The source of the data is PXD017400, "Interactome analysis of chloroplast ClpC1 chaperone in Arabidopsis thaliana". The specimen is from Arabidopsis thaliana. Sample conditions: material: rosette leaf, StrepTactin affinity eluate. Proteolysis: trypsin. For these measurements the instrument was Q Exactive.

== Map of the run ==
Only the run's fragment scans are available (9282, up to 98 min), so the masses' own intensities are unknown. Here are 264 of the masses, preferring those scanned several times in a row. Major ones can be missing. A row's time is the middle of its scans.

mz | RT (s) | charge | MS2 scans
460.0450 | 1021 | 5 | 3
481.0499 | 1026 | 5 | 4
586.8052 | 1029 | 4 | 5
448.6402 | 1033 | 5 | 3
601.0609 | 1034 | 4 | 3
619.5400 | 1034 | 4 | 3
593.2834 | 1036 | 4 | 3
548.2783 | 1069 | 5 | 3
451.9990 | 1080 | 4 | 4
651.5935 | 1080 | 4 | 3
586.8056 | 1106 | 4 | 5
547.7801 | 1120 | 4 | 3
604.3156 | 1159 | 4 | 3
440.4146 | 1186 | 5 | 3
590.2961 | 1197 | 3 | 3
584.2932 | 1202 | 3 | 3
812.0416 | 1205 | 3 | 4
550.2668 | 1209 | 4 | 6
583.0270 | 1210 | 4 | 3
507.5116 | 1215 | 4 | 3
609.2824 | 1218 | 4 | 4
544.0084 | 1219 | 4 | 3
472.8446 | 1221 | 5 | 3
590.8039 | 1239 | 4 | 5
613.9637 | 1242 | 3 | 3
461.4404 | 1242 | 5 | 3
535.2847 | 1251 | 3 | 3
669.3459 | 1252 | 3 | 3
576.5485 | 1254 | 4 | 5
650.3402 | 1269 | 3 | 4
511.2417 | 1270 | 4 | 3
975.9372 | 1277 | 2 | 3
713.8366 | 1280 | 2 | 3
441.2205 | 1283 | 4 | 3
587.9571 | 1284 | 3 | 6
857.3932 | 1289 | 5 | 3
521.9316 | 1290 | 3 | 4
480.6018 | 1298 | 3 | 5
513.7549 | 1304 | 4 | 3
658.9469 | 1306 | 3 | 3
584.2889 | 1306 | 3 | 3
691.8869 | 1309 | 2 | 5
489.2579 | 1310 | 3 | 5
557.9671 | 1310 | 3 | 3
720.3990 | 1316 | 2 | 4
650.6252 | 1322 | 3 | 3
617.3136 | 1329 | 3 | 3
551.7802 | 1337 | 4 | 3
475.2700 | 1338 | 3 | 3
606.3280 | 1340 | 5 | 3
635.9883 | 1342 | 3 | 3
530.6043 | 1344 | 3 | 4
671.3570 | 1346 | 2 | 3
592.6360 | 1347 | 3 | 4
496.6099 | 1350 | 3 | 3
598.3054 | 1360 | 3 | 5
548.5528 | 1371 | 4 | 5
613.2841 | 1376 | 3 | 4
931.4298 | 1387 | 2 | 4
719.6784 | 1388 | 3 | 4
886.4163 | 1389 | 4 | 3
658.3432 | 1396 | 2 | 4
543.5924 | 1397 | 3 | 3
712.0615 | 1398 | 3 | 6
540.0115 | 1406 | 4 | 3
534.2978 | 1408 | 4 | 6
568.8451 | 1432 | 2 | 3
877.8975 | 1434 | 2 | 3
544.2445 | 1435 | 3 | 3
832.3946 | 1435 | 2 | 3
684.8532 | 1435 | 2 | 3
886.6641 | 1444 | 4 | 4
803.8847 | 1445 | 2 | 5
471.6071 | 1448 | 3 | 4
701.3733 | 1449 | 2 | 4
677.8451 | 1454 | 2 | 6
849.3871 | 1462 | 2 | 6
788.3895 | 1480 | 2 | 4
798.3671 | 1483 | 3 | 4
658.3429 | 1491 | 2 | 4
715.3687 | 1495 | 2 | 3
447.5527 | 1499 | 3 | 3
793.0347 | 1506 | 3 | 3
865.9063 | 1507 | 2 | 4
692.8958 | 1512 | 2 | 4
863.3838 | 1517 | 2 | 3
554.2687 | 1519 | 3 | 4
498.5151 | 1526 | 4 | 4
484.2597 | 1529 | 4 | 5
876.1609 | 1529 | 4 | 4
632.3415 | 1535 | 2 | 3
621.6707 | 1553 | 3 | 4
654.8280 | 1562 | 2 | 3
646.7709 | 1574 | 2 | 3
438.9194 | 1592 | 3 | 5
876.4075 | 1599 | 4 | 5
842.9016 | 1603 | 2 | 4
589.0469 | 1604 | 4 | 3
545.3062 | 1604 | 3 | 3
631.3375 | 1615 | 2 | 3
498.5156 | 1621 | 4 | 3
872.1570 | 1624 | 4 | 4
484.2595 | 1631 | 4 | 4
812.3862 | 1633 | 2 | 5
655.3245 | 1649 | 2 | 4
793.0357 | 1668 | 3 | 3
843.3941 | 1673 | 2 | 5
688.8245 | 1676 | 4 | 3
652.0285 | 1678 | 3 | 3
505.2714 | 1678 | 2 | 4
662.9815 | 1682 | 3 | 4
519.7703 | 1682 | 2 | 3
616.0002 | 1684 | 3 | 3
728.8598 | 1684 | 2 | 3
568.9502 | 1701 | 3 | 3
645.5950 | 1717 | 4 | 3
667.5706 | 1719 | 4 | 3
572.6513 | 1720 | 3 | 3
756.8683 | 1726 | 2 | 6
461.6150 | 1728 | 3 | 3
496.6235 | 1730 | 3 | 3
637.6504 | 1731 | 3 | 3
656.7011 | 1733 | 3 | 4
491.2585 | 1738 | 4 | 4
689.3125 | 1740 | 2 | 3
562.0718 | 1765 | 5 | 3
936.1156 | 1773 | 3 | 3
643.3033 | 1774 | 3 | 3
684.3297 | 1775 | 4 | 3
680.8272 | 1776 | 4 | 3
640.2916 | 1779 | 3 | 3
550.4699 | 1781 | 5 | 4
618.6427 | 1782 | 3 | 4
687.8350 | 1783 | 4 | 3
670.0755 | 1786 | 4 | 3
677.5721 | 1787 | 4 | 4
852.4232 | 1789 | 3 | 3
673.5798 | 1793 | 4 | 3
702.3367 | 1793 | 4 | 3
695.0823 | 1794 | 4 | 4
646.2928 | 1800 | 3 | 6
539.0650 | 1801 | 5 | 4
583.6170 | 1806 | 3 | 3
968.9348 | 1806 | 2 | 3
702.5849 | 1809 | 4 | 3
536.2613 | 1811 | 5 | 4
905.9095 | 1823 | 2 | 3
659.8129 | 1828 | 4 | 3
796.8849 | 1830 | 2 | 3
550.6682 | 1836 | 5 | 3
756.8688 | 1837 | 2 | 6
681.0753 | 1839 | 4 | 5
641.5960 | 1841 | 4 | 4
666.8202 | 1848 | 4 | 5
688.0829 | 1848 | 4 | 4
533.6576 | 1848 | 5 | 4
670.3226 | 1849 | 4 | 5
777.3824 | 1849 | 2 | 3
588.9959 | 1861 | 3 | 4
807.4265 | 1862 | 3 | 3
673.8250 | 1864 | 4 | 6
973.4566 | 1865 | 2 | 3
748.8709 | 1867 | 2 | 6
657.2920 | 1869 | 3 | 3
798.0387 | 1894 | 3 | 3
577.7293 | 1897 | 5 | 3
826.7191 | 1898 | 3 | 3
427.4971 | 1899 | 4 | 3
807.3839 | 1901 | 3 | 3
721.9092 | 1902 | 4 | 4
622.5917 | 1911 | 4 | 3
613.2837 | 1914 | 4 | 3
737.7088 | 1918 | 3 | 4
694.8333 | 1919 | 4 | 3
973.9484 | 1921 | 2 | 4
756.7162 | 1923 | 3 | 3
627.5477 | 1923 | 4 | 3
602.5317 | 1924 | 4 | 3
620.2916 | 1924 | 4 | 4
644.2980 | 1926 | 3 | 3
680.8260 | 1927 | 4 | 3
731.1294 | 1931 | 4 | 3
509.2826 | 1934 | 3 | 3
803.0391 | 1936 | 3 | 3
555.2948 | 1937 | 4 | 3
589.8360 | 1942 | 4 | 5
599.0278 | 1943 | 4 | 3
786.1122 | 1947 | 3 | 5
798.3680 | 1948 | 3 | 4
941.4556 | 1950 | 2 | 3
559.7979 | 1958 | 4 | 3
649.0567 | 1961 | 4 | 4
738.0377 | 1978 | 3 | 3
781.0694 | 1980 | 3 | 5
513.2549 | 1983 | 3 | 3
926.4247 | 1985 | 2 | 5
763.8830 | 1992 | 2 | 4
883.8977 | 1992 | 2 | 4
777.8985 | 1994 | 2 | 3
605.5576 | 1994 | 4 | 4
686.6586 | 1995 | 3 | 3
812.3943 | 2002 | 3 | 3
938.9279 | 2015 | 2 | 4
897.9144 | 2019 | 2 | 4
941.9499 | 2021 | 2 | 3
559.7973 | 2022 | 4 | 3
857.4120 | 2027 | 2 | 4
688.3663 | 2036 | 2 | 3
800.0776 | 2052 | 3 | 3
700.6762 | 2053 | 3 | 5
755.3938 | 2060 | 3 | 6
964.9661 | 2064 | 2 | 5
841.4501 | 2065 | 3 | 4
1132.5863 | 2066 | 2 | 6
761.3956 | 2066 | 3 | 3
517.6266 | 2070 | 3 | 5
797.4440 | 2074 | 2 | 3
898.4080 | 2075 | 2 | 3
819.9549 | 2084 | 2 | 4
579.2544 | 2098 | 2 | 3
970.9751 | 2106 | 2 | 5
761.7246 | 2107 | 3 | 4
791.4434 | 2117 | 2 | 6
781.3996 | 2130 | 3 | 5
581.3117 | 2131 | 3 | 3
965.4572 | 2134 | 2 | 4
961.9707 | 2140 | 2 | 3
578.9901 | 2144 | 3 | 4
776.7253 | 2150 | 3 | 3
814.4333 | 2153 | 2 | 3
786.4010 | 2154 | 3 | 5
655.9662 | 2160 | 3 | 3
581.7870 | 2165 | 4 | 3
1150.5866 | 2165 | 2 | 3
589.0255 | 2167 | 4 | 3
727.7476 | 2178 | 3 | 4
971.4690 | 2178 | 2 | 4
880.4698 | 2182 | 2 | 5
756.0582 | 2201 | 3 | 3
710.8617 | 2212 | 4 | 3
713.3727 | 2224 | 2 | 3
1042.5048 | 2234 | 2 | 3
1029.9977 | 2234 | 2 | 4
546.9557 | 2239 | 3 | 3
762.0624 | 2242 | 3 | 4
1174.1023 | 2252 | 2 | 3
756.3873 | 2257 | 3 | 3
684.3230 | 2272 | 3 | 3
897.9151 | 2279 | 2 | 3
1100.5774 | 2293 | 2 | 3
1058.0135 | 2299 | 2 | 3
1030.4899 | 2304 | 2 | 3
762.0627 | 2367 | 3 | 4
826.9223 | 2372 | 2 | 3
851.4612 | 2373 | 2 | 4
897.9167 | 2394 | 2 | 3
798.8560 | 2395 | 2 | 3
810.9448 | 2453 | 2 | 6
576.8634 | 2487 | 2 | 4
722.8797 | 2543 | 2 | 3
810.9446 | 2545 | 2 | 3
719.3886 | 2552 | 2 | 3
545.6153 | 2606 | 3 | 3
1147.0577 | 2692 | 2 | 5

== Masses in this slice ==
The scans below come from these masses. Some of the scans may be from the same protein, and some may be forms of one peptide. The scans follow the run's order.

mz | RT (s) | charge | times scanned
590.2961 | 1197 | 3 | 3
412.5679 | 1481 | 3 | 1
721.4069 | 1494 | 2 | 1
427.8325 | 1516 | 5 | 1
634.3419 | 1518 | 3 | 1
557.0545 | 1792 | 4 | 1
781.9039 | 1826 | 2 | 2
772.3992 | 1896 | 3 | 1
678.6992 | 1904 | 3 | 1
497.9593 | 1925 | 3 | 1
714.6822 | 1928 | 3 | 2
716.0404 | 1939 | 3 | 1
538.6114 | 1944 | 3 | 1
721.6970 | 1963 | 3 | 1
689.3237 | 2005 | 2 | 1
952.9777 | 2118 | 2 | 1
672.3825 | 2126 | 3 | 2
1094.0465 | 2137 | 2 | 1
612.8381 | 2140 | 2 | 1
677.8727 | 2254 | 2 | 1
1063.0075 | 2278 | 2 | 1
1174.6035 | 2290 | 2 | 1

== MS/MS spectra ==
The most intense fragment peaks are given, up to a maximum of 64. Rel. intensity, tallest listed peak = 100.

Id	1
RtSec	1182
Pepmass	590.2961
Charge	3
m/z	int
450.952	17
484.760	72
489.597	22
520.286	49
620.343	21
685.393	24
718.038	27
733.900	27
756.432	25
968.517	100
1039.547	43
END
Top hit: STDPESIAPDAPRPTSK - 0.90
From: Magnesium-chelatase subunit ChlD, chloroplastic (CHLD, Q9SJE1)
Annotated peaks: y9 2+ at 484.760 | y10 2+ at 520.286 | y12 2+ at 620.343 | y6 at 685.393 | y7 at 756.432 | y9 at 968.517 | y10 at 1039.547

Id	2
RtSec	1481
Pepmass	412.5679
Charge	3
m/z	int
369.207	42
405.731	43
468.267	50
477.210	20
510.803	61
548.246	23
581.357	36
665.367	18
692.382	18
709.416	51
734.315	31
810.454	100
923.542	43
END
Top hit: TNPLTQIVHGR - 0.99
From: DNA-directed RNA polymerase subunit beta (rpoB, P50546)
Annotated peaks: y7 2+ at 405.731 | y4 at 468.267 | y9 2+ at 510.803 | y5 at 581.357 | y6-NH3 at 692.382 | y6 at 709.416 | y7 at 810.454 | y8 at 923.542

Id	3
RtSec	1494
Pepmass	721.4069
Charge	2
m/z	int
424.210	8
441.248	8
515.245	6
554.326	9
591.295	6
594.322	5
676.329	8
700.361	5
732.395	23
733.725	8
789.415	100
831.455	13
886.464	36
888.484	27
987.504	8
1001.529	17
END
Top hit: GGLKTPVGGGVSSLNV - 0.45
From: Isocitrate dehydrogenase [NAD] regulatory subunit 1, mitochondrial (IDH1, Q8LFC0) (or a close relative), if the peptide is right
Annotated peaks: b6 at 554.326 | y8 at 732.395 | y9 at 789.415 | y10 at 888.484

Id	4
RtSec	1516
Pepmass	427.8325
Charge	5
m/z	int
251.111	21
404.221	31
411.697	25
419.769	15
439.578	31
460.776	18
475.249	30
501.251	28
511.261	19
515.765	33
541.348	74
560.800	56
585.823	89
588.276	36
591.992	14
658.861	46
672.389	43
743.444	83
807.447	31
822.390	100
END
Top hit: FDVSKLEPVVAKPHSPDNR - 0.90
From: 3-isopropylmalate dehydratase large subunit, chloroplastic (IIL1, Q94AR8)
Annotated peaks: y7 2+ at 411.697 | y12 3+ at 439.578 | y4 at 501.251 | y9 2+ at 511.261 | y10 2+ at 560.800 | y5 at 588.276 | y16 3+ at 591.992 | y12 2+ at 658.861 | y7 at 822.390

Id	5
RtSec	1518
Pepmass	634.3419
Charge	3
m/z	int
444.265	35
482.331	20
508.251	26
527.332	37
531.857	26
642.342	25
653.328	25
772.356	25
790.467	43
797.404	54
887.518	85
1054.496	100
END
Top hit: AAEVHTYLEPSIDSLKK - 0.90
From: Nucleoporin (AXX17_At4g44080, A0A178UWW7)
Annotated peaks: y8 2+ at 444.265 | b5 at 508.251 | b7 at 772.356 | y7 at 790.467 | y8 at 887.518

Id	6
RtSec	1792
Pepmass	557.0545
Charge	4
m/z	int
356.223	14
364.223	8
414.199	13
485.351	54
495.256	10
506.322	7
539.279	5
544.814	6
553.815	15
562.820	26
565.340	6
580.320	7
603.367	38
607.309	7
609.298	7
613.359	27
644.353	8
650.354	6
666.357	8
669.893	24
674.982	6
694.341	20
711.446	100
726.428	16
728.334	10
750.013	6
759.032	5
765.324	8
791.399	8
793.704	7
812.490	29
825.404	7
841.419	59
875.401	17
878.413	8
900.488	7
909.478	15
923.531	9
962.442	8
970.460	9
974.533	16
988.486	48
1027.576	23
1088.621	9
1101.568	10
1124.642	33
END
Top hit: IFFSDKSYLPSQTPEPLKK - 0.99
From: Lipoxygenase 2, chloroplastic (LOX2, P38418)
Annotated peaks: y6 2+ at 356.223 | int. PSQT at 414.199 | y4 at 485.351 | b4 at 495.256 | y10-H2O 2+ at 553.815 | y10 2+ at 562.820 | int. PEPLK at 565.340 | y6 at 711.446 | y7 at 812.490 | b7 at 825.404 | y16-H2O 2+ at 900.488 | y16 2+ at 909.478 | y8-NH3 at 923.531 | b8-H2O at 970.460 | b8 at 988.486 | y9 at 1027.576 | b9 at 1101.568 | y10 at 1124.642

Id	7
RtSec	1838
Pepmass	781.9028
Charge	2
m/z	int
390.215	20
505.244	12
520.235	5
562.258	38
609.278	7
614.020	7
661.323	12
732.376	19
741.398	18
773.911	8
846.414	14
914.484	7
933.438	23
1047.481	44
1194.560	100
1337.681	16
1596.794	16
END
Top hit: ALAIFNSNAVGN[Deamidated]GSAR - 0.98
From: Guanylate-binding family protein (GBPL3, F4KG14)
Annotated peaks: y4 at 390.215 | y5 at 505.244 | y6 at 562.258 | y7 at 661.323 | y8 at 732.376 | y9 at 846.414 | y10 at 933.438 | y11 at 1047.481 | y12 at 1194.560

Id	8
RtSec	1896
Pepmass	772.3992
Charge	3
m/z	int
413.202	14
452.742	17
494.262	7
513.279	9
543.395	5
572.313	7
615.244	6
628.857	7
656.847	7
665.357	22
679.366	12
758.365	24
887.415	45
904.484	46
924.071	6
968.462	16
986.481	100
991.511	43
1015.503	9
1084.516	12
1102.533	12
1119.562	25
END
Top hit: KSLNEGEEVPLQSPEAIEAFK - 0.90
From: Protein PLASTID TRANSCRIPTIONALLY ACTIVE 10 (PTAC10, F4JF21)
Annotated peaks: y8 2+ at 452.742 | y4 at 494.262 | b5 at 572.313 | y12-NH3 2+ at 656.847 | y12 2+ at 665.357 | b7 at 758.365 | b8 at 887.415 | y8 at 904.484 | b9-H2O at 968.462 | b9 at 986.481 | y9 at 991.511 | y10-NH3 at 1102.533 | y10 at 1119.562

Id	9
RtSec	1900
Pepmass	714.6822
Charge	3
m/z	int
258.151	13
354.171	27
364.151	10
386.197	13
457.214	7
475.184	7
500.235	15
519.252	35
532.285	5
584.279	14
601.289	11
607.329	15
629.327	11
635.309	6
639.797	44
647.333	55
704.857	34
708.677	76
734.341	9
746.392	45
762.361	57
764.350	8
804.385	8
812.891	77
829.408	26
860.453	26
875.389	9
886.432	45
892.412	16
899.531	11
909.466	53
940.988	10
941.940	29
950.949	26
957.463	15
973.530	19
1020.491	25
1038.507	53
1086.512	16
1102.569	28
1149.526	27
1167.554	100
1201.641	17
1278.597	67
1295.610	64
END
Top hit: QLEFTDIQEEYVKDEQK - 0.99
From: 26S proteasome regulatory subunit 6B homolog (RPT3, Q9SEI4)
Annotated peaks: b3-NH3 at 354.171 | int. FTD at 364.151 | y3-H2O at 386.197 | int. IQEE at 500.235 | y9 2+ at 584.279 | b5-H2O at 601.289 | y5-H2O at 629.327 | y10-NH3 2+ at 639.797 | y5 at 647.333 | y11 2+ at 704.857 | p-H2O 3+ at 708.677 | b6 at 734.341 | y6 at 746.392 | y12 2+ at 762.361 | y13-NH3 2+ at 804.385 | y13 2+ at 812.891 | b7-H2O at 829.408 | y14 2+ at 886.432 | y7 at 909.466 | y15-H2O 2+ at 941.940 | y15 2+ at 950.949 | b8-H2O at 957.463 | y8-H2O at 1020.491 | y8 at 1038.507 | b9-H2O at 1086.512 | y9-H2O at 1149.526 | y9 at 1167.554 | y10-NH3 at 1278.597 | y10 at 1295.610

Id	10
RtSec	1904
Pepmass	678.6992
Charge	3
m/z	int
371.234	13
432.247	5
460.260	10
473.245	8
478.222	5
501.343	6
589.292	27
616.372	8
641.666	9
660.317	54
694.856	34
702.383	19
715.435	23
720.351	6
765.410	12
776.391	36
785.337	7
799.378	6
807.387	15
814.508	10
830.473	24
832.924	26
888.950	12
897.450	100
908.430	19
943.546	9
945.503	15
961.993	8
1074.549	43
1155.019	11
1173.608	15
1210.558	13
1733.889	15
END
Top hit: unassigned

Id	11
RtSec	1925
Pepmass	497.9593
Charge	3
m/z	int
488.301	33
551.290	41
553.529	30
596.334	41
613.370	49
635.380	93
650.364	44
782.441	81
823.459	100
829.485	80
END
Top hit: KKLEGGPFFDLLK - 0.90
From: Sucrose synthase 1 (SUS1, P49040)
Annotated peaks: y4 at 488.301 | b10-H2O 2+ at 551.290 | b6-NH3 at 596.334 | b6 at 613.370 | y5 at 635.380 | y6 at 782.441

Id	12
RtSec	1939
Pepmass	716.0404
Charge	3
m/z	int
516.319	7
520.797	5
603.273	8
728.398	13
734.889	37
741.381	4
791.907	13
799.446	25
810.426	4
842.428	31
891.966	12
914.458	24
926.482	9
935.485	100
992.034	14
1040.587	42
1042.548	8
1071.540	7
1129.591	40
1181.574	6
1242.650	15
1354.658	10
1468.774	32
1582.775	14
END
Top hit: YLSVTNPELSKDAPDLDIR - 0.99
From: Heat shock protein 90-6, mitochondrial (HSP90-6, F4JFN3)
Annotated peaks: y4 at 516.319 | y6 at 728.398 | y13 2+ at 734.889 | y14 2+ at 791.907 | y7 at 799.446 | y15 2+ at 842.428 | y16 2+ at 891.966 | y8 at 914.458 | y17-H2O 2+ at 926.482 | y17 2+ at 935.485 | y18 2+ at 992.034 | y9 at 1042.548 | y10 at 1129.591 | y11 at 1242.650 | y13 at 1468.774

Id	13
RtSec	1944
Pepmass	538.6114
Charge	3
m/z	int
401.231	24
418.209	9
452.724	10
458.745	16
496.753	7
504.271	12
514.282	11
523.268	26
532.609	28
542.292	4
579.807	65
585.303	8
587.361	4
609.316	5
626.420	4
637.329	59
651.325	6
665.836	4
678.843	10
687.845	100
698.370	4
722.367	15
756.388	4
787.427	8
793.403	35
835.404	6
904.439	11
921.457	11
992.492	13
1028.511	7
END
Top hit: [Gln->pyro-Glu]-QKTDLEDELDRLR - 0.99
From: Guanylate-binding family protein (GBPL3, F4KG14)
Annotated peaks: y6 2+ at 401.231 | y7 2+ at 458.745 | y8 2+ at 523.268 | p-H2O 3+ at 532.609 | y9 2+ at 579.807 | y11-H2O 2+ at 678.843 | y11 2+ at 687.845

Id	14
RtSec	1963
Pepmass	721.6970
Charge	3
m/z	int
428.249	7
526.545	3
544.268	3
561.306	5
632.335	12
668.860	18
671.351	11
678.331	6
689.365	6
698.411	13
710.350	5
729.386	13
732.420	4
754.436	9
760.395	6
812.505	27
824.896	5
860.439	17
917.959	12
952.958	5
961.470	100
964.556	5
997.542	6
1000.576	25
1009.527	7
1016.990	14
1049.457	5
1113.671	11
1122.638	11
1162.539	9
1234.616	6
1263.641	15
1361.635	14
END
Top hit: LQSDFDDRLAELAQSQAQK - 0.90
From: Nuclear-pore anchor (NUA, A4GSN8)
Annotated peaks: y5-NH3 at 544.268 | y5 at 561.306 | y6-H2O at 671.351 | y6 at 689.365 | y13 2+ at 729.386 | y7 at 760.395 | y15 2+ at 860.439 | y16 2+ at 917.959 | y17-NH3 2+ at 952.958 | y17 2+ at 961.470 | y18-NH3 2+ at 1016.990

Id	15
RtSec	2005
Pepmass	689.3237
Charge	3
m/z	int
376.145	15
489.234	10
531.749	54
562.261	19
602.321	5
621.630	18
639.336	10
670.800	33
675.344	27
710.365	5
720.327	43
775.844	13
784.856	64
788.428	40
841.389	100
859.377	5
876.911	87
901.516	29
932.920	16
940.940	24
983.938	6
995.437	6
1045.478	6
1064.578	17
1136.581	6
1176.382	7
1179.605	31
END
Top hit: ANQALEVYDWMNNRGER - 0.90
From: Pentatricopeptide repeat-containing protein At1g02150 (At1g02150, Q8LPS6)
Annotated peaks: y8 2+ at 531.749 | y10 2+ at 670.800 | y11 2+ at 720.327 | y12-H2O 2+ at 775.844 | y12 2+ at 784.856 | y13 2+ at 841.389 | y7-NH3 at 859.377 | y14 2+ at 876.911 | y15 2+ at 940.940

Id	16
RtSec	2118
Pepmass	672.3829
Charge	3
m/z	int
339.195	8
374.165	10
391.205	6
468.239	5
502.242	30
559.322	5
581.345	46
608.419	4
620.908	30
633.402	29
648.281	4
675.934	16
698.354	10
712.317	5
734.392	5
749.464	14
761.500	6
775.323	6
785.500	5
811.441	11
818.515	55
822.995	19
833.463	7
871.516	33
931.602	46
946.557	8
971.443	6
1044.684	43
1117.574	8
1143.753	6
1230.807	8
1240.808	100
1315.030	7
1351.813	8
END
Top hit: TGDPFEQPVIIGKPYILK - 0.99
From: DNA-directed RNA polymerase subunit beta (rpoB, P50546)
Annotated peaks: y15 3+ at 581.345 | int. PVIIGK at 608.419 | y11 2+ at 620.908 | y5 at 633.402 | int. PFEQPV at 698.354 | y13 2+ at 749.464 | y6 at 761.500 | b7 at 775.323 | y7 at 818.515 | y14 2+ at 822.995 | y15 2+ at 871.516 | y8 at 931.602 | b9 at 971.443 | y9 at 1044.684 | y10 at 1143.753 | y11 at 1240.808

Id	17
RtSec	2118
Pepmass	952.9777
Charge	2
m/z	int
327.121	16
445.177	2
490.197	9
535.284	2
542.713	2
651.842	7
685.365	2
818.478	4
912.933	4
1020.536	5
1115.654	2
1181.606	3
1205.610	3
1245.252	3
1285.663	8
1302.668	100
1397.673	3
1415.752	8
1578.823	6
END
Top hit: YYYLPNASDAVISATTR - 0.90
From: Magnesium-chelatase subunit ChlD, chloroplastic (CHLD, Q9SJE1)
Annotated peaks: b3 at 490.197 | y5 at 535.284 | y13 2+ at 651.842 | y8 at 818.478 | y10 at 1020.536 | y12 at 1205.610 | y13-NH3 at 1285.663 | y13 at 1302.668 | y14 at 1415.752 | y15 at 1578.823

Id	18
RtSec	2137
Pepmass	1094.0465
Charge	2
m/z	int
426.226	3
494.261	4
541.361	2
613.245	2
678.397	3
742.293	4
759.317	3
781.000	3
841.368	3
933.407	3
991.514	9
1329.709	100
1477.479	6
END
Relative to scan 8, the neutral mass is about 128.10 Da lighter. The peaks in common include scan 8's y4 and y9. Moved by the same mass: scan 8's b8 to 759.317 (b7 here).
Top hit: SLNEGEEVPLQSPEAIEAFK - 0.60
From: Protein PLASTID TRANSCRIPTIONALLY ACTIVE 10 (PTAC10, F4JF21), if the peptide is right
Annotated peaks: y4 at 494.261 | b6-NH3 at 613.245 | b7-NH3 at 742.293 | b7 at 759.317 | b8-NH3 at 841.368 | y9 at 991.514 | y12 at 1329.709

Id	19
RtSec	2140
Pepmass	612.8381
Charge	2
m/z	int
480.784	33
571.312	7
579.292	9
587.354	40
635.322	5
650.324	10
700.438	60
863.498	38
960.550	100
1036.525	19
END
Top hit: TYPYILEGLR - 0.90
From: Protein MOR1 (MOR1, Q94FN2)
Annotated peaks: y8 2+ at 480.784 | y5 at 587.354 | y6 at 700.438 | y7 at 863.498 | y8 at 960.550

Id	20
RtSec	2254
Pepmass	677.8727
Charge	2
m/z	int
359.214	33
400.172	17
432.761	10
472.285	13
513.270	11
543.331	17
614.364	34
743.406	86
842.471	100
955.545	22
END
Top hit: GVNELVEAALSPR - 0.99
From: Uncharacterized protein (C24_LOCUS7997, A0A5S9WZ03)
Annotated peaks: y4 at 472.285 | b5 at 513.270 | y5 at 543.331 | y6 at 614.364 | y7 at 743.406 | y8 at 842.471 | y9 at 955.545

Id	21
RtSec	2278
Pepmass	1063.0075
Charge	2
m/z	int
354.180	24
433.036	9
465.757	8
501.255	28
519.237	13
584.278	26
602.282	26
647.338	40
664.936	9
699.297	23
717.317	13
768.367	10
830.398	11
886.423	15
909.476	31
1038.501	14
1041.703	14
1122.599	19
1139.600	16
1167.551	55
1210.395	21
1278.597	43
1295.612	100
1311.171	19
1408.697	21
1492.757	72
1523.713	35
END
Relative to scan 9, the neutral mass is about 17.02 Da lighter. The peaks in common include that scan's y5, y7, y8, y9, y9 2+, y10 and y14 2+. Moved by the same mass: scan 9's b6 to 717.317.
Top hit: [Gln->pyro-Glu]-QLEFTDIQEEYVKDEQK - 0.99
From: 26S proteasome regulatory subunit 6B homolog (RPT3, Q9SEI4)
Annotated peaks: y4 at 519.237 | y9 2+ at 584.278 | b5 at 602.282 | y5 at 647.338 | b6-H2O at 699.297 | b6 at 717.317 | b7 at 830.398 | y14 2+ at 886.423 | y7 at 909.476 | y8 at 1038.501 | y9 at 1167.551 | y10-NH3 at 1278.597 | y10 at 1295.612 | y11 at 1408.697 | y12 at 1523.713

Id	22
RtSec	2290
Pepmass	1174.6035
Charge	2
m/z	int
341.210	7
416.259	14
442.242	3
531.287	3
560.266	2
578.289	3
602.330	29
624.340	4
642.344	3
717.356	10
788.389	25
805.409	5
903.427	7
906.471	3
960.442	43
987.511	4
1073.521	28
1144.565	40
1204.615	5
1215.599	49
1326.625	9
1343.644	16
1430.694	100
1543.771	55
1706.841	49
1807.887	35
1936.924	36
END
Top hit: no peptide assigned
Some peaks fit a peptide that may have been co-isolated: VQLAETYLSQAALGDANADAIGR (2+, m/z 1174.10): y4 at 416.259 | y5 at 531.287 | y6 at 602.330 | b6 at 642.344 | b7 at 805.409 | b11 at 1204.615

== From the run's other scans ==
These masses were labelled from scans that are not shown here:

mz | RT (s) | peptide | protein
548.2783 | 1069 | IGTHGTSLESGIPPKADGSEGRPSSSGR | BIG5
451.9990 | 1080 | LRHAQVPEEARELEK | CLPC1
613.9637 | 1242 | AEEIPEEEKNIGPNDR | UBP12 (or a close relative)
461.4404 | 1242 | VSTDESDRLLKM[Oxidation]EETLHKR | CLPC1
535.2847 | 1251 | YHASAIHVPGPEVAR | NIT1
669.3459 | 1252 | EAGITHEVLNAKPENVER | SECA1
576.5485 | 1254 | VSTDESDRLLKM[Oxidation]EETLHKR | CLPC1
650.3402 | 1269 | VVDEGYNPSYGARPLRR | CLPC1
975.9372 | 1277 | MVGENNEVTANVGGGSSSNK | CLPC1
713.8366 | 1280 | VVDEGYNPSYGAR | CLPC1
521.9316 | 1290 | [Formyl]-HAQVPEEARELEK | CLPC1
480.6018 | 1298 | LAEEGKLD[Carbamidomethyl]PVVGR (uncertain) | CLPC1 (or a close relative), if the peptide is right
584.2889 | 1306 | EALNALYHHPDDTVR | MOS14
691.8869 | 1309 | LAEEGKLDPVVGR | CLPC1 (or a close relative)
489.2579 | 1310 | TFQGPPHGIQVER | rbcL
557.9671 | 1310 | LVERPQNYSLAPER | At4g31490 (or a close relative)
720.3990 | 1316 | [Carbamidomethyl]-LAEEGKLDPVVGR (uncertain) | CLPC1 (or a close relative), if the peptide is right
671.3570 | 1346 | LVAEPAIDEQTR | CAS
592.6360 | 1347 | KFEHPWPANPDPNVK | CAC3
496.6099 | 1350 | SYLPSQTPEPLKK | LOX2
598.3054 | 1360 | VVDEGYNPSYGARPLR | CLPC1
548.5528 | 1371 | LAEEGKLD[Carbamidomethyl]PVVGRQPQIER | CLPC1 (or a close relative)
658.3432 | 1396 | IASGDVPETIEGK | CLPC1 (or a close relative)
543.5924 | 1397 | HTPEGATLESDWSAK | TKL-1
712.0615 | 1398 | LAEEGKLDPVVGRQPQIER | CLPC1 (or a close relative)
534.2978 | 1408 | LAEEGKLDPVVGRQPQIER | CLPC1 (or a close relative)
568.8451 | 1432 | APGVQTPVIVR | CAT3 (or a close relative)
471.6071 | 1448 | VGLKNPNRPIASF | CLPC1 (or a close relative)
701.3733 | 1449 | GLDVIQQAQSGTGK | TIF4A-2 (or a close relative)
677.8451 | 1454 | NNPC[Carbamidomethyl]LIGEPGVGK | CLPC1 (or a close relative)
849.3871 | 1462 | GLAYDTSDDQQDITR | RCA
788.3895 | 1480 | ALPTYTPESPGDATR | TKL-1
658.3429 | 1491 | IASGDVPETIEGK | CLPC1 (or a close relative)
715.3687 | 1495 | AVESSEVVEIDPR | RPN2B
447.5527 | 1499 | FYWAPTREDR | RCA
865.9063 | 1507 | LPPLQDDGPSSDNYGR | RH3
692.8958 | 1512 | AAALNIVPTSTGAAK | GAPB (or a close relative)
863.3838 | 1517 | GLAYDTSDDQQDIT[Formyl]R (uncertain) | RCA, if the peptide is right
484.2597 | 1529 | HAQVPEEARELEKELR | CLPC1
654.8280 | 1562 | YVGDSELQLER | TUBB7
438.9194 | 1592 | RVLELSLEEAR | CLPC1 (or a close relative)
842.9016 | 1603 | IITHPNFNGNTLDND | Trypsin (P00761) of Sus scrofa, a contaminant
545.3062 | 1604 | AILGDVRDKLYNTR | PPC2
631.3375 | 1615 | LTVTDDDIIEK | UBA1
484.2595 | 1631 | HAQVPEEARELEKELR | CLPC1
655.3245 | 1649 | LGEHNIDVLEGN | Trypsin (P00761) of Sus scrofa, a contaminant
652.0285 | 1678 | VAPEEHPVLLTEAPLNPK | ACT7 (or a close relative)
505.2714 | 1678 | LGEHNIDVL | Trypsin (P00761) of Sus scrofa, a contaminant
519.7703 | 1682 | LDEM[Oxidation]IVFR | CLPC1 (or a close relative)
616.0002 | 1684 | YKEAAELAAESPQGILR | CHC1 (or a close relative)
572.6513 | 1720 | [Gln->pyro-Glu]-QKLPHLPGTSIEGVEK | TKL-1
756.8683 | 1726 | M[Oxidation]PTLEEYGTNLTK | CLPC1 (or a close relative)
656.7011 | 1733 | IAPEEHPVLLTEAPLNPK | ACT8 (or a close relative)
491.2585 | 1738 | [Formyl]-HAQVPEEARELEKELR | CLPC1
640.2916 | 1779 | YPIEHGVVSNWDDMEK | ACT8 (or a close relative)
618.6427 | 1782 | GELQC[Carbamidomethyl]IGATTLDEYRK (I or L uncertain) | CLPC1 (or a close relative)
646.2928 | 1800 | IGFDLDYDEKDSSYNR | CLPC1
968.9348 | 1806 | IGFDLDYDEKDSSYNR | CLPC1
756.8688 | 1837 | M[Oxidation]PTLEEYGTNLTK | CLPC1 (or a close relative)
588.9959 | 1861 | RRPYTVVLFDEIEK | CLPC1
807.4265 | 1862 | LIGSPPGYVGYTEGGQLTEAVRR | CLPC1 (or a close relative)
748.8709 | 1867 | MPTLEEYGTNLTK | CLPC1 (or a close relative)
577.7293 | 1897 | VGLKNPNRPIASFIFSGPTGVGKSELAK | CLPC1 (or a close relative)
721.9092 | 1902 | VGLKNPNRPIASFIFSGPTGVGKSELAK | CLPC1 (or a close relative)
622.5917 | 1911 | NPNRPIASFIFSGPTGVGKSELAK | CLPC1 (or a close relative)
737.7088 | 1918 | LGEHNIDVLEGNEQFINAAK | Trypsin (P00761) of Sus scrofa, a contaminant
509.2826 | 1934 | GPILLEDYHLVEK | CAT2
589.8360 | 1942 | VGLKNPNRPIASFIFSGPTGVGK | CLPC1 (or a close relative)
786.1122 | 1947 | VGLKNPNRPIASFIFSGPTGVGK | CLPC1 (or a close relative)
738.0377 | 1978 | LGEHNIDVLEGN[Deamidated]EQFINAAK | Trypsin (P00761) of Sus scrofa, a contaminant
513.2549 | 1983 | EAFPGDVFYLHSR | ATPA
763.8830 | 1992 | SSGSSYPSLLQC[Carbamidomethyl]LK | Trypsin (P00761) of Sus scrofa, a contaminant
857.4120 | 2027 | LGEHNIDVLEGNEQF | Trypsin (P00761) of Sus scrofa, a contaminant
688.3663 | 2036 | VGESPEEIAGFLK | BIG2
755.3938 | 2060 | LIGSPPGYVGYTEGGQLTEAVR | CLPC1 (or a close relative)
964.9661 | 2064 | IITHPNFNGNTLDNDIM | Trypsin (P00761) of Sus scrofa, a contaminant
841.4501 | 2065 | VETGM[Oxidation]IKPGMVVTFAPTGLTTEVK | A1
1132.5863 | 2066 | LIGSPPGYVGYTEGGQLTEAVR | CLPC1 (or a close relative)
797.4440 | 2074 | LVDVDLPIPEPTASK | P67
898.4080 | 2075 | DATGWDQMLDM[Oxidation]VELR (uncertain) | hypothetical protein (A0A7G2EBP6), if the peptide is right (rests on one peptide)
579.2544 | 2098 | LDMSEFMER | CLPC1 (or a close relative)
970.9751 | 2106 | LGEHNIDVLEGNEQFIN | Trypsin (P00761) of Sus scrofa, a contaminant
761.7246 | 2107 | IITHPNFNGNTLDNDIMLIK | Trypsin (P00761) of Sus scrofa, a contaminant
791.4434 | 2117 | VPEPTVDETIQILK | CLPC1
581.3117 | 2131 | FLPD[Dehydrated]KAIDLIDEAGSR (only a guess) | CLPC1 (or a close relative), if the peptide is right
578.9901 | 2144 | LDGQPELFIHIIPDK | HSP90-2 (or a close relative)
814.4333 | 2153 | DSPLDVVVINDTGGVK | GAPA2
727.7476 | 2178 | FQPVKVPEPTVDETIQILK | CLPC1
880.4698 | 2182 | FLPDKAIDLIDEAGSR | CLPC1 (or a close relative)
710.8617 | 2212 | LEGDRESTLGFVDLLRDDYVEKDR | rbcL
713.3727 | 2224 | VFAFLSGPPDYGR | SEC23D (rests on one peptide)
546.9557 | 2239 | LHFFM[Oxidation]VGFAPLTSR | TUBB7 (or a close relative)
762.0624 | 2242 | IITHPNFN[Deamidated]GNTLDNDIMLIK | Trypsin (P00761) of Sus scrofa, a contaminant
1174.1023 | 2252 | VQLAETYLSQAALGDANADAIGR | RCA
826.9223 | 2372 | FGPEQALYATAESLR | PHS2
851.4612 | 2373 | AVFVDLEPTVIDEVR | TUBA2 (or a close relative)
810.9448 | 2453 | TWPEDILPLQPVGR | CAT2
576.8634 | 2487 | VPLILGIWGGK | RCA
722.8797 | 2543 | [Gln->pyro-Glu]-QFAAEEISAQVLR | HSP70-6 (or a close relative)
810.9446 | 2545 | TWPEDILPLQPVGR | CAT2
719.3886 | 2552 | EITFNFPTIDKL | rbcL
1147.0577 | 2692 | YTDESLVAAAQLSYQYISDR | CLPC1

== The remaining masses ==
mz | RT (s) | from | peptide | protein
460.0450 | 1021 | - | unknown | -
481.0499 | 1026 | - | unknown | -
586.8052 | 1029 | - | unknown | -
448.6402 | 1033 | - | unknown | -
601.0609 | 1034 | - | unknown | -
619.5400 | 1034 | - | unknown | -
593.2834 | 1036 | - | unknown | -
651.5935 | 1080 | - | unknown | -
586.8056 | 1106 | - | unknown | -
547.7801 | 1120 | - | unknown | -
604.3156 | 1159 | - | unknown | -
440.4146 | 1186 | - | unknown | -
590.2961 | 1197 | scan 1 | STDPESIAPDAPRPTSK | CHLD
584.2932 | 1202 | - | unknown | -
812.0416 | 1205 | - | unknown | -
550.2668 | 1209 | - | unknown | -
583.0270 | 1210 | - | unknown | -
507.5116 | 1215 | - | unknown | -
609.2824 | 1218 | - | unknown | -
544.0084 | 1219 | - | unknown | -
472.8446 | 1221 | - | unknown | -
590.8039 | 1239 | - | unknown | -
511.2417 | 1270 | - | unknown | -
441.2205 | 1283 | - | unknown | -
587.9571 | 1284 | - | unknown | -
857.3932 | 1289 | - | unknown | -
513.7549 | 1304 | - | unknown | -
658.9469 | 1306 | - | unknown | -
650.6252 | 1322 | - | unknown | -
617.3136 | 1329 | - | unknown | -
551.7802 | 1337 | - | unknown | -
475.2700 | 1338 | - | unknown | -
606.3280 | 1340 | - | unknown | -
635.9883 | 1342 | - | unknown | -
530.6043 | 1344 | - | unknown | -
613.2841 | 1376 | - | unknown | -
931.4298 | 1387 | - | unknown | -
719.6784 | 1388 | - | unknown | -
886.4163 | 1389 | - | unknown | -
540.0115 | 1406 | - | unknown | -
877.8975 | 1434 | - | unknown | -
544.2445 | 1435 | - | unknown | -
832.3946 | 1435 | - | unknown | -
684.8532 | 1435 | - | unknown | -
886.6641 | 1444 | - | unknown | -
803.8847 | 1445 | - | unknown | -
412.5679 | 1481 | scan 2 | TNPLTQIVHGR | rpoB
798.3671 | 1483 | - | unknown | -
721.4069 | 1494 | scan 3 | GGLKTPVGGGVSSLNV (only a guess) | IDH1 (or a close relative), if the peptide is right
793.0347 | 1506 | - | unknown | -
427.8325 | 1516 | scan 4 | FDVSKLEPVVAKPHSPDNR | IIL1
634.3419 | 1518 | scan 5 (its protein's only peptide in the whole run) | AAEVHTYLEPSIDSLKK | Nucleoporin (A0A178UWW7) (rests on one peptide)
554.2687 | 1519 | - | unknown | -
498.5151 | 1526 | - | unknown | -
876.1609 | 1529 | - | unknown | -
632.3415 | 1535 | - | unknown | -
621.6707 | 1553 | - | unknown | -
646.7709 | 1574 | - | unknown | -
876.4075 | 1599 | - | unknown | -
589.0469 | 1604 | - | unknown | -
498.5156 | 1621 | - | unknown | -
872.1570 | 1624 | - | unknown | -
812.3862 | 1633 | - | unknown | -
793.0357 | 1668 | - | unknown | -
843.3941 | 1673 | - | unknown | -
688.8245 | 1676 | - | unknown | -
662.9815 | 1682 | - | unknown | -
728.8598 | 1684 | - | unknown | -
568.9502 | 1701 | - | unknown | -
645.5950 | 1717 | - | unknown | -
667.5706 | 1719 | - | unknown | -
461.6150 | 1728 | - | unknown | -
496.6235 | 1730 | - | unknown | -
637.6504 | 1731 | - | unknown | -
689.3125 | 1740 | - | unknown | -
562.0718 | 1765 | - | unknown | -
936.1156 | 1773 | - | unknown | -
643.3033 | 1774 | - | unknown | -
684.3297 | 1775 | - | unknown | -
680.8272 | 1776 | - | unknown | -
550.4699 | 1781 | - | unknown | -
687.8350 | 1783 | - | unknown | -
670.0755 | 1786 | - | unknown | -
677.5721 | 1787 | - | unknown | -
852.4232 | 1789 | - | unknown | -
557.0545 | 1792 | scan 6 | IFFSDKSYLPSQTPEPLKK | LOX2
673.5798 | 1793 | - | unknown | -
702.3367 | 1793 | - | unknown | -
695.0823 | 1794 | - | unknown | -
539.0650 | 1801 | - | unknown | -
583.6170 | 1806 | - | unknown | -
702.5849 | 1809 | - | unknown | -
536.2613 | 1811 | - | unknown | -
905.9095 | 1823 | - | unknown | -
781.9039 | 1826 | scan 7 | ALAIFNSNAVGN[Deamidated]GSAR | GBPL3
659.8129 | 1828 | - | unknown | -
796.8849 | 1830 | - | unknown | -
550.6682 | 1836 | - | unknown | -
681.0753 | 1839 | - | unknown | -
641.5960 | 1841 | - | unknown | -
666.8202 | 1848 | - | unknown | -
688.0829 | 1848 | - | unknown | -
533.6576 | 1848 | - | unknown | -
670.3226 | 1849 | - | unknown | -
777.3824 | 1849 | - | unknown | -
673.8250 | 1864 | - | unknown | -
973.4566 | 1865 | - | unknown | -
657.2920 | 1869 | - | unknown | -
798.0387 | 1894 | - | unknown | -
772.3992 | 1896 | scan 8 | KSLNEGEEVPLQSPEAIEAFK | PTAC10
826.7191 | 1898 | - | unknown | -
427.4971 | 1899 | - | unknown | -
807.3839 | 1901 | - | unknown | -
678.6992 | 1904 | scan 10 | unknown | -
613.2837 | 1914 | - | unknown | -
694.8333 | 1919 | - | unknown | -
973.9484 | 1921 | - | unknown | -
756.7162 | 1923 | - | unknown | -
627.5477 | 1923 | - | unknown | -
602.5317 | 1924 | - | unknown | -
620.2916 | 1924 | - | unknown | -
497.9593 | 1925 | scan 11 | KKLEGGPFFDLLK | SUS1
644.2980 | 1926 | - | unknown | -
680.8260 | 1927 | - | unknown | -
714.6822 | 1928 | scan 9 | QLEFTDIQEEYVKDEQK | RPT3
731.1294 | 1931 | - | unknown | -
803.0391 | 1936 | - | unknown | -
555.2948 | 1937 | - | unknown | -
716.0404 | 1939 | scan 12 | YLSVTNPELSKDAPDLDIR | HSP90-6
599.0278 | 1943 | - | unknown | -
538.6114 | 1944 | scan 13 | [Gln->pyro-Glu]-QKTDLEDELDRLR | GBPL3
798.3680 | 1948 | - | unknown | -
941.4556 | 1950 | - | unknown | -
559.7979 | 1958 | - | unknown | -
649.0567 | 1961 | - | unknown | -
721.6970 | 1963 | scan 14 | LQSDFDDRLAELAQSQAQK | NUA
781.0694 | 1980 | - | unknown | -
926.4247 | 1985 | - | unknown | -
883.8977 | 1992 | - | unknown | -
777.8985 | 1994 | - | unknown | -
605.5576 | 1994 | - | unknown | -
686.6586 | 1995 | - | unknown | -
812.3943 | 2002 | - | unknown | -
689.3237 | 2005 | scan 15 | ANQALEVYDWMNNRGER | At1g02150
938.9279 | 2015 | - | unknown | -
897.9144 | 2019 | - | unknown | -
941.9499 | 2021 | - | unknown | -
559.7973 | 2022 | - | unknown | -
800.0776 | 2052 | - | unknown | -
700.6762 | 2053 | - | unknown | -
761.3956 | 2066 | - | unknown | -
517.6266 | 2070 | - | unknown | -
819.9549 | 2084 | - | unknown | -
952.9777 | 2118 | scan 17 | YYYLPNASDAVISATTR | CHLD
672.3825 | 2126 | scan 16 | TGDPFEQPVIIGKPYILK | rpoB
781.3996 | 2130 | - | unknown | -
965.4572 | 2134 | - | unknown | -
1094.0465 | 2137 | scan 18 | SLNEGEEVPLQSPEAIEAFK (uncertain) | PTAC10, if the peptide is right
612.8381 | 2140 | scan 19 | TYPYILEGLR | MOR1
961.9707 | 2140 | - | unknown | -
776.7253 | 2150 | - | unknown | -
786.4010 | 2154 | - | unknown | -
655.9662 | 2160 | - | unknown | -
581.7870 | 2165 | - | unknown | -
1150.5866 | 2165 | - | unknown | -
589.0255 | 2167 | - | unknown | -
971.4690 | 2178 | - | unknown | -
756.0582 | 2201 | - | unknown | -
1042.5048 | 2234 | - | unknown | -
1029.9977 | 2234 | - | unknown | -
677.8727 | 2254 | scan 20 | GVNELVEAALSPR | Uncharacterized protein (A0A5S9WZ03)
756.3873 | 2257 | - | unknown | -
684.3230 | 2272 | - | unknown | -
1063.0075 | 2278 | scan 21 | [Gln->pyro-Glu]-QLEFTDIQEEYVKDEQK | RPT3
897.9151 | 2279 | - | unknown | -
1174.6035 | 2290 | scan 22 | unknown | -
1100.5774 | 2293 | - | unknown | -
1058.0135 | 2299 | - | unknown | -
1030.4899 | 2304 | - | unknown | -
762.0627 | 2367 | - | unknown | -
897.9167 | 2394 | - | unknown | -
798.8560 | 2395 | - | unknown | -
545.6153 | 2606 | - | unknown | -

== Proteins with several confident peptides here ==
- Scans 1 and 17: 2 peptides of Magnesium-chelatase subunit ChlD, chloroplastic (CHLD, Q9SJE1). These scans cover residues 673-689 and 735-751 of its 760 residues.
- Scans 2 and 16: 2 peptides of DNA-directed RNA polymerase subunit beta (rpoB, P50546). These scans cover residues 381-391 and 934-951 of its 1072 residues.
- Scans 7 and 13: 2 peptides of Guanylate-binding family protein (GBPL3, F4KG14). These scans cover residues 391-406 and 846-858 of its 1082 residues.